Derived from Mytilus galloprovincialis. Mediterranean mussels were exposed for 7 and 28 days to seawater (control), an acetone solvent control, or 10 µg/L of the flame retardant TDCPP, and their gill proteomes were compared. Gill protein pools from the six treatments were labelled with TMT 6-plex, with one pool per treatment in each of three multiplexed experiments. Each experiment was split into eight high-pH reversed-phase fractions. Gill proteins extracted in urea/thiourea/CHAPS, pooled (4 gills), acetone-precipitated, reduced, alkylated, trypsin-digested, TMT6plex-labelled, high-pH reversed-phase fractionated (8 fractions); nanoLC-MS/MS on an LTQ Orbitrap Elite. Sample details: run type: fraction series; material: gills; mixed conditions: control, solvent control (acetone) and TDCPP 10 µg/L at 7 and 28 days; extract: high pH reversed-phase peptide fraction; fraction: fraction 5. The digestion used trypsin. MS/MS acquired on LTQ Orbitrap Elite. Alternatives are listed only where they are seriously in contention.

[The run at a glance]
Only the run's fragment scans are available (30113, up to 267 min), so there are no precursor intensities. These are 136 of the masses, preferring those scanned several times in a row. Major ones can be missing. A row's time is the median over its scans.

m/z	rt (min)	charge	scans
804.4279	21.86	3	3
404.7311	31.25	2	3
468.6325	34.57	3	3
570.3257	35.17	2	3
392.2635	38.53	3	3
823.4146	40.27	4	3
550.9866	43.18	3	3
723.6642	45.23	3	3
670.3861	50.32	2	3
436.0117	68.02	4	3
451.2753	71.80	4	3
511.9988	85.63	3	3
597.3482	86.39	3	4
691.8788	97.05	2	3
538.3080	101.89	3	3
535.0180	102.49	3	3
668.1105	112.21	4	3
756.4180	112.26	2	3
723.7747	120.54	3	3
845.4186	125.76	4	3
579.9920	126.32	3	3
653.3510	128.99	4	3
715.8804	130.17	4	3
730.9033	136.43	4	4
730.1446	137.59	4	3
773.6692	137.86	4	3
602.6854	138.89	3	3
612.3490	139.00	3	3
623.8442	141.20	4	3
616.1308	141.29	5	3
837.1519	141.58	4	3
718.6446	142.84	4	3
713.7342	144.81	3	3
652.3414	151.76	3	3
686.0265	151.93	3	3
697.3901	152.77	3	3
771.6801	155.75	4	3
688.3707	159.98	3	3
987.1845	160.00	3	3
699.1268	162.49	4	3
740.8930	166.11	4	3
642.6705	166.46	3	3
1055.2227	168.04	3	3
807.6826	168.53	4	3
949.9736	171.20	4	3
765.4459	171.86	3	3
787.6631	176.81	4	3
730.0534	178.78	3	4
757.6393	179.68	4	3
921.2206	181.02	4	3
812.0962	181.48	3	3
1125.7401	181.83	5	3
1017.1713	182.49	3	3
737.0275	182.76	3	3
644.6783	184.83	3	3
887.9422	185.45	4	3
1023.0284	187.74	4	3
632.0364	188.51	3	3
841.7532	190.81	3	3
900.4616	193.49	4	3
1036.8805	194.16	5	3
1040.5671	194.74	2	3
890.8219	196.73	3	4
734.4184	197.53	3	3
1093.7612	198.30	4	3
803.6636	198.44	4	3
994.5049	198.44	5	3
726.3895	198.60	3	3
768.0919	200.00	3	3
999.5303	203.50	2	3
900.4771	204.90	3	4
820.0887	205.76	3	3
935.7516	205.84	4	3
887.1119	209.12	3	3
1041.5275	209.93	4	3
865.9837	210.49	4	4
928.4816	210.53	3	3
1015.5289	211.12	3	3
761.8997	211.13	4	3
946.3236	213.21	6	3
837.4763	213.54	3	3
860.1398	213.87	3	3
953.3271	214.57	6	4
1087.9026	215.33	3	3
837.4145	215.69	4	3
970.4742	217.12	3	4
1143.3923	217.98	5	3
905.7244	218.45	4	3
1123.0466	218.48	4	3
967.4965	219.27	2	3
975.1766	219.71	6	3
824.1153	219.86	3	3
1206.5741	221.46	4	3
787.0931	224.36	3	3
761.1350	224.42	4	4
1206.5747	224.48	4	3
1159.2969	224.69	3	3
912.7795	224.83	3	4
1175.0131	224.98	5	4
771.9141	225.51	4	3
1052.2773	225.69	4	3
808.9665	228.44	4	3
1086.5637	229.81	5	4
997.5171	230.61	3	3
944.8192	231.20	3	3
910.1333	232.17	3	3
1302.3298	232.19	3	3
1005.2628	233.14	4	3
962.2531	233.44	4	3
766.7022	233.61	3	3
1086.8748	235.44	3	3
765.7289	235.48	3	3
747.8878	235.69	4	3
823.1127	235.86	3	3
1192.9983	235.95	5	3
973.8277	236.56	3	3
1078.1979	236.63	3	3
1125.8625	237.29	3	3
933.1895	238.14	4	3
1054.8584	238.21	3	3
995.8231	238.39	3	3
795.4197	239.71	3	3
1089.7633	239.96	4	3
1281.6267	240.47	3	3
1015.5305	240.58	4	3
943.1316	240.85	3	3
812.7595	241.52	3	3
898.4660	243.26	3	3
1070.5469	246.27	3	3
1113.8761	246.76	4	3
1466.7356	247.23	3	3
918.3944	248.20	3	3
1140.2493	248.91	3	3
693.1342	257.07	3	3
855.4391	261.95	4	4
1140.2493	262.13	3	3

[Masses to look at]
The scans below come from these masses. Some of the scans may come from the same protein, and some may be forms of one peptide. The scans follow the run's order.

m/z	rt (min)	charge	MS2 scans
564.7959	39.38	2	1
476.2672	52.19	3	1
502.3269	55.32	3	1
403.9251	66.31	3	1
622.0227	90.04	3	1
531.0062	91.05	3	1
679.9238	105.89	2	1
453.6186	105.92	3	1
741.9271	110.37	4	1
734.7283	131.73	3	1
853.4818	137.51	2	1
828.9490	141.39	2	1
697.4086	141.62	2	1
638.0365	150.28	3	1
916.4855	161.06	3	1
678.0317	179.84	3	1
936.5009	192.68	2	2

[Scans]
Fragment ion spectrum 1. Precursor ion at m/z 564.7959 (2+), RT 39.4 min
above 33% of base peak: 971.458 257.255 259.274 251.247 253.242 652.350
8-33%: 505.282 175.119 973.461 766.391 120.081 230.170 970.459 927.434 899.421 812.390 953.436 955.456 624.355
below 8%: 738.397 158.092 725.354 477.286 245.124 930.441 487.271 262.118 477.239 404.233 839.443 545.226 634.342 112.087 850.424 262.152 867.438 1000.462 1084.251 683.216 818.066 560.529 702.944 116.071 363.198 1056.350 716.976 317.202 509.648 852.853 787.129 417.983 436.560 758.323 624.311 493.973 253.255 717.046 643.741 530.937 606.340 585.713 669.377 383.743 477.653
Annotation: 175.119 y1+ +R, 262.152 y2+ +S, 363.198 y3+ +T, 477.239 y4+ +N, 624.311 y5+ +F, 725.354 y6+ +T, 812.390 y7+ +S, 317.202 b1+ +[TMT6plex]-S, 404.233 b2+ +S, 505.282 b3+ +T, 652.350 b4+ +F, 766.391 b5+ +N, 867.438 b6+ +T, 158.092 y1-NH3+, 245.124 y2-NH3+, 487.271 b3-H2O+, 634.342 b4-H2O+, 477.286 a3+, 624.355 a4+, 738.397 a5+, 839.443 a6+, 112.087 R-NH3 immonium, 120.081 F immonium, 230.170 whole tag
Ranking:
  [TMT6plex]-SSTFNTSR (prob. 99%)

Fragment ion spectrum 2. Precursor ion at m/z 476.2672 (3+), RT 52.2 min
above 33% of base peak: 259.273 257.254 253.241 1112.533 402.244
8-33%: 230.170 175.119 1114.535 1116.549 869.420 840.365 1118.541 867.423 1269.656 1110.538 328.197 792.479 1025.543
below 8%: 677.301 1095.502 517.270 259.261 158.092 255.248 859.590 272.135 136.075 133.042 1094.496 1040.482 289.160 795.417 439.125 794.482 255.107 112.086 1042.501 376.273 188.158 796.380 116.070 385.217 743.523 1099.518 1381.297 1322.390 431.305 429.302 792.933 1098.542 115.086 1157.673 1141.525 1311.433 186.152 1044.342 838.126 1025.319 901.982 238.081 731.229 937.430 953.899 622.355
Annotation: 175.119 y1+ +R, 289.160 y2+ +N, 402.244 y3+ +L, 517.270 y4+ +D, 677.301 y5+ +C[Carbamidomethyl], 840.365 y6+ +Y, 1025.543 b4+, 158.092 y1-NH3+, 272.135 y2-NH3+, 385.217 y3-NH3+, 112.086 R-NH3 immonium, 133.042 C(cam) immonium, 136.075 Y immonium, 230.170 whole tag
Ranking:
  [TMT6plex]-K[TMT6plex]YC[Carbamidomethyl]DLNR (prob. 99%)

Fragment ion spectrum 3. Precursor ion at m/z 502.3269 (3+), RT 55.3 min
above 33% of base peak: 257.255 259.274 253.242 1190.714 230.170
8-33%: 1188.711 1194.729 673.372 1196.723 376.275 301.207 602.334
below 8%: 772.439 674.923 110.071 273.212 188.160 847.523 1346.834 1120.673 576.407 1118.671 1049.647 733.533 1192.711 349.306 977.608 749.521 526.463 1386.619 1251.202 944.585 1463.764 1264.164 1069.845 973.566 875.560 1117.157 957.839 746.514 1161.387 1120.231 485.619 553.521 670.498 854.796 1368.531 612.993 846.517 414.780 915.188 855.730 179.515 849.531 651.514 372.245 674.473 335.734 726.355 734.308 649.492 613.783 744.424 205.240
Annotation: 376.275 y1+ +K[TMT6plex], 733.533 y2+ +K[TMT6plex], 301.207 b1+ +[TMT6plex]-A, 372.245 b2+ +A, 602.334 b4+ +TE, 673.372 b5+ +A, 772.439 b6+ +V, 273.212 a1+, 230.170 whole tag
Ranking:
  [TMT6plex]-AATEAVK[TMT6plex]K[TMT6plex] (prob. 90%)

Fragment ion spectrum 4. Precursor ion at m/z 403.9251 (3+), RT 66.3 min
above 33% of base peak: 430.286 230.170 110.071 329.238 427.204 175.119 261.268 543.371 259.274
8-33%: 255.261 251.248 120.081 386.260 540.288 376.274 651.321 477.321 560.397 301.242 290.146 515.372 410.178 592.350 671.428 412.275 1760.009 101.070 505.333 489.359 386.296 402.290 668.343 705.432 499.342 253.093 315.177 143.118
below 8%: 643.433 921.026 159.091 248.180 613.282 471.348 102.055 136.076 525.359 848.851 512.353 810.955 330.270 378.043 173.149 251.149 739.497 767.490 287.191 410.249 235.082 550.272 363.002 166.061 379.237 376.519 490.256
Annotation: no ion series assigned
Ranking: no reliable match
Part of the spectrum fits: [TMT6plex]-VTLQIHDR [z=3] - 175.119 y1+, 290.146 y2+, 427.204 y3+, 430.286 b2+, 540.288 y4+, 543.371 b3+, 668.343 y5+, 671.428 b4+

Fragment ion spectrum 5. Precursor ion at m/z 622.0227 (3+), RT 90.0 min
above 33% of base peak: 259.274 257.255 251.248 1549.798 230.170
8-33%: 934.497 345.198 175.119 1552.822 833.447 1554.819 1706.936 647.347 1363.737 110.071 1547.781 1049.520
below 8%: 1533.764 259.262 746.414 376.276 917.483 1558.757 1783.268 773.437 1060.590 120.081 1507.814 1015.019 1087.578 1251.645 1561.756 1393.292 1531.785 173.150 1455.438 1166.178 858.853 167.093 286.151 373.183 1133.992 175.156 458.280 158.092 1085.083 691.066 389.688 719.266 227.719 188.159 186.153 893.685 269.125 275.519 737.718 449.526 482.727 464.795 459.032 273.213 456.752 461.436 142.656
Annotation: 175.119 y1+ +R, 647.347 y6+, 746.414 y7+ +V, 833.447 y8+ +S, 934.497 y9+ +T, 1049.520 y10+ +D, 345.198 b1+ +[TMT6plex]-D, 458.280 b2+ +I, 158.092 y1-NH3+, 286.151 y2-NH3+, 373.183 y3-NH3+, 230.170 whole tag
Ranking:
  [TMT6plex]-DIK[TMT6plex]DTSVGSLSQR (prob. 99%)

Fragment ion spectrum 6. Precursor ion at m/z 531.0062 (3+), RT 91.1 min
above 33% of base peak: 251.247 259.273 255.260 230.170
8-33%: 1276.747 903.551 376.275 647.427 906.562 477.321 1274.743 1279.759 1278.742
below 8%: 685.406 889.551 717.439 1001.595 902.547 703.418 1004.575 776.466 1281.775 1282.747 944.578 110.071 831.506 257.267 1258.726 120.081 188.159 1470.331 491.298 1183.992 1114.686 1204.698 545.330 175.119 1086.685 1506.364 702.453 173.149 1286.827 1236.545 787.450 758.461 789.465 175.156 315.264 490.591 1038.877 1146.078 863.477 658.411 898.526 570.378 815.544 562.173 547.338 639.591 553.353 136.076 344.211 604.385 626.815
Annotation: 376.275 y1+ +K[TMT6plex], 477.321 y2+ +T, 647.427 y4+ +GI, 776.466 y5+ +E, 889.551 y6+ +L, 1004.575 y7+ +D, 702.453 b2+ +[TMT6plex]-K[TMT6plex]D, 815.544 b3+ +L, 944.578 b4+ +E, 1001.595 b5+ +G, 1114.686 b6+ +I, 758.461 y5-H2O+, 1086.685 a6+, 230.170 whole tag
Ranking:
  [TMT6plex]-K[TMT6plex]DLEGITK[TMT6plex] (prob. 90%)

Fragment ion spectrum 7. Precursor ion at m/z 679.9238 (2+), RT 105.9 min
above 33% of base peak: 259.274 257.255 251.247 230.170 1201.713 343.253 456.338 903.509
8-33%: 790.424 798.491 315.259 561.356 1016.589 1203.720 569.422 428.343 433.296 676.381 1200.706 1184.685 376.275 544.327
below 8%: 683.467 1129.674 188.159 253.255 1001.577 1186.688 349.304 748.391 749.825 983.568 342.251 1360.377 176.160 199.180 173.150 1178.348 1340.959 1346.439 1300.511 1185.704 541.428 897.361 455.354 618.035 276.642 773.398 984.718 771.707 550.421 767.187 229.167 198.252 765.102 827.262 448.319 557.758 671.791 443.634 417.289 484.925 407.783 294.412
Annotation: 376.275 y1+ +K[TMT6plex], 433.296 y2+ +G, 561.356 y3+ +Q, 676.381 y4+ +D, 790.424 y5+ +N, 903.509 y6+ +I, 1016.589 y7+ +I, 343.253 b1+ +[TMT6plex]-L, 456.338 b2+ +I, 569.422 b3+ +I, 683.467 b4+ +N, 798.491 b5+ +D, 983.568 b7+ +QG, 544.327 y3-NH3+, 773.398 y5-NH3+, 315.259 a1+, 428.343 a2+, 541.428 a3+, 230.170 whole tag
Ranking:
  [TMT6plex]-LIINDQGK[TMT6plex] (prob. 99%)

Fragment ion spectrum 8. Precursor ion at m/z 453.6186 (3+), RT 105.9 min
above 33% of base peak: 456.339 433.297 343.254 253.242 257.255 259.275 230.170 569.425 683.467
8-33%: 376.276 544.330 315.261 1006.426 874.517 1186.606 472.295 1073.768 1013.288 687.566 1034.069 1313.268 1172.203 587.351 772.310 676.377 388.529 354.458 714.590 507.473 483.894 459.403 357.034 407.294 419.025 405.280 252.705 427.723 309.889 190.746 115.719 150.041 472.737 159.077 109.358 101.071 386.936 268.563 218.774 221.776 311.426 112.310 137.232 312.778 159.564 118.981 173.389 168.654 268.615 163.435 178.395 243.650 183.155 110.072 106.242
The same neutral mass as scan 7, at another charge and at about the same time. Shared peaks include scan 7's b1+, b2+, b3+, b4+, y1+, y2+ and y4+.
Annotation: 376.276 y1+ +K[TMT6plex], 433.297 y2+ +G, 676.377 y4+ +DQ, 343.254 b1+ +[TMT6plex]-L, 456.339 b2+ +I, 569.425 b3+ +I, 683.467 b4+ +N, 544.330 y3-NH3+, 315.261 a1+, 101.071 Q immonium, 230.170 whole tag
Ranking:
  [TMT6plex]-LIINDQGK[TMT6plex] (prob. 98%)

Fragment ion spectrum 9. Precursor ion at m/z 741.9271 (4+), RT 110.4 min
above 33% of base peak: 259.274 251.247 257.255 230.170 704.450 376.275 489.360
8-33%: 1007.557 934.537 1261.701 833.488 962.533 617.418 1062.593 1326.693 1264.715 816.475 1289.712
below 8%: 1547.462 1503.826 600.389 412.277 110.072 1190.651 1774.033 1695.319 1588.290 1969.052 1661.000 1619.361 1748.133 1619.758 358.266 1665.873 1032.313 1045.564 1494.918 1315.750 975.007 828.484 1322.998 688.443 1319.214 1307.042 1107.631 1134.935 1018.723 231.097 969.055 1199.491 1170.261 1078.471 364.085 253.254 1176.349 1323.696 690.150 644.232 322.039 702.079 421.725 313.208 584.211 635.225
Annotation: 376.275 y1+ +K[TMT6plex], 489.360 y2+ +L, 617.418 y3+ +Q, 704.450 y4+ +S, 833.488 y5+ +E, 934.537 y6+ +T, 1062.593 y7+ +Q, 1190.651 y8+ +Q, 1289.712 y9+ +V, 962.533 b4+, 358.266 y1-H2O+, 600.389 y3-NH3+, 1045.564 y7-NH3+, 1007.557 b11-NH3++, 230.170 whole tag
Ranking:
  [TMT6plex]-MK[TMT6plex]EDQLK[TMT6plex]DVQQTESQLK[TMT6plex] (prob. 99%)

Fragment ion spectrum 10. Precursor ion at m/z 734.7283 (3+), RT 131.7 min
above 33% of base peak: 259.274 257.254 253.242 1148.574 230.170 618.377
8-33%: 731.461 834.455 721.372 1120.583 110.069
Annotation: 618.377 y4+, 731.461 y5+ +L, 721.372 b5+, 834.455 b6+ +L, 1148.574 b9+ +QGE, 1120.583 a9+, 110.069 H immonium, 230.170 whole tag
Ranking:
  [TMT6plex]-EGFGTLQGEHWLGNAK[TMT6plex] (prob. 90%)

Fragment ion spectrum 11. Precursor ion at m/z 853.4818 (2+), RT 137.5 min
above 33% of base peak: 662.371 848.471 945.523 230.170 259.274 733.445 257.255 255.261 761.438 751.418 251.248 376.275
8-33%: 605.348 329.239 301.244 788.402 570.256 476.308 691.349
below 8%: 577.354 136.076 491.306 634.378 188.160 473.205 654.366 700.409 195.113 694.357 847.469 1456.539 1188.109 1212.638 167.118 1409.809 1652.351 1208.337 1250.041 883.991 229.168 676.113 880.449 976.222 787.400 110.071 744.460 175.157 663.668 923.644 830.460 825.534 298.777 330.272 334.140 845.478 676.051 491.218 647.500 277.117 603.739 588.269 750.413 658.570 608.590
Annotation: 376.275 y1+ +K[TMT6plex], 491.306 y2+ +D, 654.366 y3+ +Y, 751.418 y4+ +P, 848.471 y5+ +P, 945.523 y6+ +P, 329.239 b1+ +[TMT6plex]-V, 476.308 b2+ +F, 605.348 b3+ +E, 662.371 b4+ +G, 761.438 b5+ +V, 830.460 y5-H2O+, 1212.638 y9-H2O+, 301.244 a1+, 577.354 a3+, 634.378 a4+, 733.445 a5+, 167.118 internal-PP-CO, 195.113 internal-PP, 277.117 internal-FE, 334.140 internal-FEG, 473.205 internal-PPYD, 570.256 internal-PPPYD, 136.076 Y immonium, 230.170 whole tag
Ranking:
  [TMT6plex]-VFEGVPPPYDK[TMT6plex] (prob. 99%)

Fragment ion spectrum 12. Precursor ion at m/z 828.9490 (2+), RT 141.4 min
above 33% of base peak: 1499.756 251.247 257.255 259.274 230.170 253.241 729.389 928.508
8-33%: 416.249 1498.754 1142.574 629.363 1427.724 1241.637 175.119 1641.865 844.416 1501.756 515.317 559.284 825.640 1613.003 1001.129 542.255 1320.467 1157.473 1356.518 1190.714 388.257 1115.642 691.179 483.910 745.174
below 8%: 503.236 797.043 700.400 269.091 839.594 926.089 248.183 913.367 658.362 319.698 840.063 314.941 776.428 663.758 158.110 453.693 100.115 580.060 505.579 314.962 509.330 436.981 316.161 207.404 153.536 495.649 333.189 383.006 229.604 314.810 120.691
Annotation: 175.119 y1+ +R, 333.189 y3+ +TG, 559.284 y5+ +PE, 729.389 y7+ +VA, 844.416 y8+ +D, 1142.574 y11+ +NAI, 1241.637 y12+ +V, 416.249 b1+ +[TMT6plex]-W, 515.317 b2+ +V, 629.363 b3+ +N, 700.400 b4+ +A, 928.508 b6+ +ID, 316.161 y3-NH3+, 542.255 y5-NH3+, 388.257 a1+, 230.170 whole tag
Ranking:
  [TMT6plex]-WVNAIDVAPETGR (prob. 99%)

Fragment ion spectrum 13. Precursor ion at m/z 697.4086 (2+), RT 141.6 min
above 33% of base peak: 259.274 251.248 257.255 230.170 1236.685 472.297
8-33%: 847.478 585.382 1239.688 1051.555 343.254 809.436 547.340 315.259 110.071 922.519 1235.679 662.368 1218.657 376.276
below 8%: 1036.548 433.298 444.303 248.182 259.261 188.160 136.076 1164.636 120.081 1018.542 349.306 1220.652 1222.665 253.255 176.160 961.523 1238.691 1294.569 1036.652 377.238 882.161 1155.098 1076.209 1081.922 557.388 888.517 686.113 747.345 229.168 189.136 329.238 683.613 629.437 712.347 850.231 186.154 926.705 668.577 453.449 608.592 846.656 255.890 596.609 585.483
Annotation: 376.276 y1+ +K[TMT6plex], 433.298 y2+ +G, 547.340 y3+ +N, 662.368 y4+ +D, 809.436 y5+ +F, 922.519 y6+ +L, 1051.555 y7+ +E, 343.254 b1+ +[TMT6plex]-L, 472.297 b2+ +E, 585.382 b3+ +L, 847.478 b5+ +FD, 961.523 b6+ +N, 1018.542 b7+ +G, 315.259 a1+, 444.303 a2+, 557.388 a3+, 120.081 F immonium, 230.170 whole tag
Ranking:
  [TMT6plex]-LELFDNGK[TMT6plex] (prob. 99%)

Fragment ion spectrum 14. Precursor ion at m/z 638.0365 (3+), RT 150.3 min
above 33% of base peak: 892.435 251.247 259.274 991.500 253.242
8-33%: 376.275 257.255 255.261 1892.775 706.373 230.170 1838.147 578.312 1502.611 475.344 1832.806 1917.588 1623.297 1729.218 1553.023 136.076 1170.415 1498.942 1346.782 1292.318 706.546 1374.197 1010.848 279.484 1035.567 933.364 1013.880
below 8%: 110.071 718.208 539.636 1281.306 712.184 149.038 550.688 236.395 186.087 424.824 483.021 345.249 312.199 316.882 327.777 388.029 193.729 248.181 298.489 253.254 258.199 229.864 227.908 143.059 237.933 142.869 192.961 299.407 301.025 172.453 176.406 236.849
Annotation: 376.275 y1+ +K[TMT6plex], 475.344 y2+ +V, 578.312 b3+ +[TMT6plex]-QYG, 706.373 b4+ +Q, 892.435 b6+ +AD, 991.500 b7+ +V, 136.076 Y immonium, 230.170 whole tag
Ranking:
  [TMT6plex]-QYGQADVLAVYVK[TMT6plex] (prob. 99%)

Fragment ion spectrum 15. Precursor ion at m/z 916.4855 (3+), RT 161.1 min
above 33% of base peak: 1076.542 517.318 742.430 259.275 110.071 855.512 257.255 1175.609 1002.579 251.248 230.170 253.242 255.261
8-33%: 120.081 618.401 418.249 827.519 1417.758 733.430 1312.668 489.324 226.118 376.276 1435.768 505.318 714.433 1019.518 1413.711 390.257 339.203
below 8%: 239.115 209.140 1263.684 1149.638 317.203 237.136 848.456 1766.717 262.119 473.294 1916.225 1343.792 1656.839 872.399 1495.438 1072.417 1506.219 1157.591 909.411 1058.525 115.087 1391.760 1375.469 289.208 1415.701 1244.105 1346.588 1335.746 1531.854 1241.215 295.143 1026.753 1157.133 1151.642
Annotation: 376.276 y1+ +K[TMT6plex], 505.318 y2+ +E, 618.401 y3+ +L, 733.430 y4+ +D, 848.456 y5+ +D, 1019.518 y7+ +GN, 1076.542 y8+ +G, 1175.609 y9+ +V, 1312.668 y10+ +H, 1413.711 y11+ +T, 317.203 b1+ +[TMT6plex]-S, 418.249 b2+ +T, 517.318 b3+ +V, 742.430 b5+ +PQ, 855.512 b6+ +I, 1002.579 b7+ +F, 1263.684 b9+ +FN, 1435.768 b11+ +AT, 1058.525 y8-H2O+, 1157.591 y9-H2O+, 1417.758 b11-H2O+, 289.208 a1+, 390.257 a2+, 489.324 a3+, 714.433 a5+, 827.519 a6+, 209.140 internal-HV-CO, 226.118 internal-PQ, 237.136 internal-HV, 239.115 internal-TH, 262.119 internal-FN, 295.143 internal-FF, 339.203 internal-PQI, 110.071 H immonium, 120.081 F immonium, 230.170 whole tag
Ranking:
  [TMT6plex]-STVPQIFFNATHVGGNDDLEK[TMT6plex] (prob. 99%)

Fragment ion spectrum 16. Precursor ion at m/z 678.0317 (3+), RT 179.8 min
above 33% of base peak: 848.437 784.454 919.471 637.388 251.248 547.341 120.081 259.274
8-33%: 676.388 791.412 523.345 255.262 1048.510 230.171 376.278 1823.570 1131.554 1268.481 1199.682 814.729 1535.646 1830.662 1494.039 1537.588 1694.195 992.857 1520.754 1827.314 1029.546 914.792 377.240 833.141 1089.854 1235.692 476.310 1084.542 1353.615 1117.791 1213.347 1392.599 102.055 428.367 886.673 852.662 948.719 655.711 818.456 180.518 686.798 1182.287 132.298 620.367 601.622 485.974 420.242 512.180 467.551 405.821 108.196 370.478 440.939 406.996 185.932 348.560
Annotation: 376.278 y1+ +K[TMT6plex], 523.345 y2+ +F, 637.388 y3+ +N, 784.454 y4+ +F, 377.240 b1+ +[TMT6plex]-F, 476.310 b2+ +V, 547.341 b3+ +A, 676.388 b4+ +E, 791.412 b5+ +D, 848.437 b6+ +G, 919.471 b7+ +A, 1048.510 b8+ +E, 620.367 y3-NH3+, 1131.554 b9-H2O+, 102.055 E immonium, 120.081 F immonium, 230.171 whole tag
Ranking:
  [TMT6plex]-FVAEDGAETVFNFK[TMT6plex] (prob. 99%)

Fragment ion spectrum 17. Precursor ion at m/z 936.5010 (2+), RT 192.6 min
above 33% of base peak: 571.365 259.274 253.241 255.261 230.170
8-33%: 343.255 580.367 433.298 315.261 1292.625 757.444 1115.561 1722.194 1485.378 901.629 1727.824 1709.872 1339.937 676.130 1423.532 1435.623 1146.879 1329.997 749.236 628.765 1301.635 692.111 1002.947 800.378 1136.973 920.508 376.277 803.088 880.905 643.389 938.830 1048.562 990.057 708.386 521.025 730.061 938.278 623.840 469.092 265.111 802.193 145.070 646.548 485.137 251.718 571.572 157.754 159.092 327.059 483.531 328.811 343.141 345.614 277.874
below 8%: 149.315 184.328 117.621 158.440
Annotation: 376.277 y1+ +K[TMT6plex], 433.298 y2+ +G, 580.367 y3+ +F, 1115.561 y7+, 1301.635 y8+ +W, 343.255 b1+ +[TMT6plex]-I, 571.365 b3+ +LD, 757.444 b4+ +W, 920.508 b5+ +Y, 1048.562 b6+ +Q, 1292.625 b8+ +ED, 315.261 a1+, 159.092 W immonium, 230.170 whole tag
Ranking:
  [TMT6plex]-ILDWYQEDFGK[TMT6plex] (prob. 99%)

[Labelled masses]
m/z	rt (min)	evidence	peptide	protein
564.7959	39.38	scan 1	[TMT6plex]-SSTFNTSR	GDP-mannose 4,6 dehydratase (A0A8B6F978)
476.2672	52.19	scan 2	[TMT6plex]-K[TMT6plex]YC[Carbamidomethyl]DLNR	Large ribosomal subunit protein uL13 (A0A8B6G7J5)
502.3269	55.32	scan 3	[TMT6plex]-AATEAVK[TMT6plex]K[TMT6plex]	T-complex protein 1 subunit eta (A0A8B6BET1)
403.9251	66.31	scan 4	unknown	-
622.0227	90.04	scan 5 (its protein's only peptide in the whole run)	[TMT6plex]-DIK[TMT6plex]DTSVGSLSQR	26S proteasome regulatory subunit N8 (A0A8B6GN58) (rests on one peptide)
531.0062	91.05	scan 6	[TMT6plex]-K[TMT6plex]DLEGITK[TMT6plex]	Uncharacterized protein (A0A8B6GLU9)
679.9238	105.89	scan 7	[TMT6plex]-LIINDQGK[TMT6plex]	T-complex protein 1 subunit eta (A0A8B6BET1)
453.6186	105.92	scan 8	[TMT6plex]-LIINDQGK[TMT6plex]	T-complex protein 1 subunit eta (A0A8B6BET1)
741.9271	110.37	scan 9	[TMT6plex]-MK[TMT6plex]EDQLK[TMT6plex]DVQQTESQLK[TMT6plex]	Uncharacterized protein (A0A8B6GLU9)
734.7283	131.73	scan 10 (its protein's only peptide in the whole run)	[TMT6plex]-EGFGTLQGEHWLGNAK[TMT6plex]	FREP2 (rests on one peptide)
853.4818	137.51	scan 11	[TMT6plex]-VFEGVPPPYDK[TMT6plex]	Large ribosomal subunit protein uL13 (A0A8B6G7J5)
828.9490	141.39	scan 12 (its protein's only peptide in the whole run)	[TMT6plex]-WVNAIDVAPETGR	WD repeat-containing protein 54 beta-propeller domain-containing protein (A0A8B6HAV0) (rests on one peptide)
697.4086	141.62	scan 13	[TMT6plex]-LELFDNGK[TMT6plex]	Uncharacterized protein (A0A8B6DPA5)
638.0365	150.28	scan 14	[TMT6plex]-QYGQADVLAVYVK[TMT6plex]	Uncharacterized protein (A0A8B6DPA5)
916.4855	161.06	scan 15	[TMT6plex]-STVPQIFFNATHVGGNDDLEK[TMT6plex]	DEP domain-containing protein (A0A8B6E0F9)
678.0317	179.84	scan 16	[TMT6plex]-FVAEDGAETVFNFK[TMT6plex]	Cilia- and flagella-associated protein 43 (A0A8B6DYY6)
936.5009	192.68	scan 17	[TMT6plex]-ILDWYQEDFGK[TMT6plex]	DEP domain-containing protein (A0A8B6E0F9)

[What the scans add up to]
- Scans 2 and 11: 2 peptides of Large ribosomal subunit protein uL13 (MGAL_10B071448, A0A8B6G7J5). These scans cover residues 105-115 and 135-141 of its 203 residues.
- Scans 3, 7 and 8: 2 peptides of T-complex protein 1 subunit eta (MGAL_10B032682, A0A8B6BET1). These scans cover residues 54-61 and 134-141 of its 549 residues.
- Scans 6 and 9: 2 peptides of Uncharacterized protein (MGAL_10B066915, A0A8B6GLU9). These scans cover residues 35-51 and 110-117 of its 369 residues.
- Scans 13 and 14: 2 peptides of Uncharacterized protein (MGAL_10B057428, A0A8B6DPA5). These scans cover residues 100-107 and 217-229 of its 231 residues.
- Scans 15 and 17: 2 peptides of DEP domain-containing protein (MGAL_10B033962, A0A8B6E0F9). These scans cover residues 97-117 and 467-477 of its 521 residues.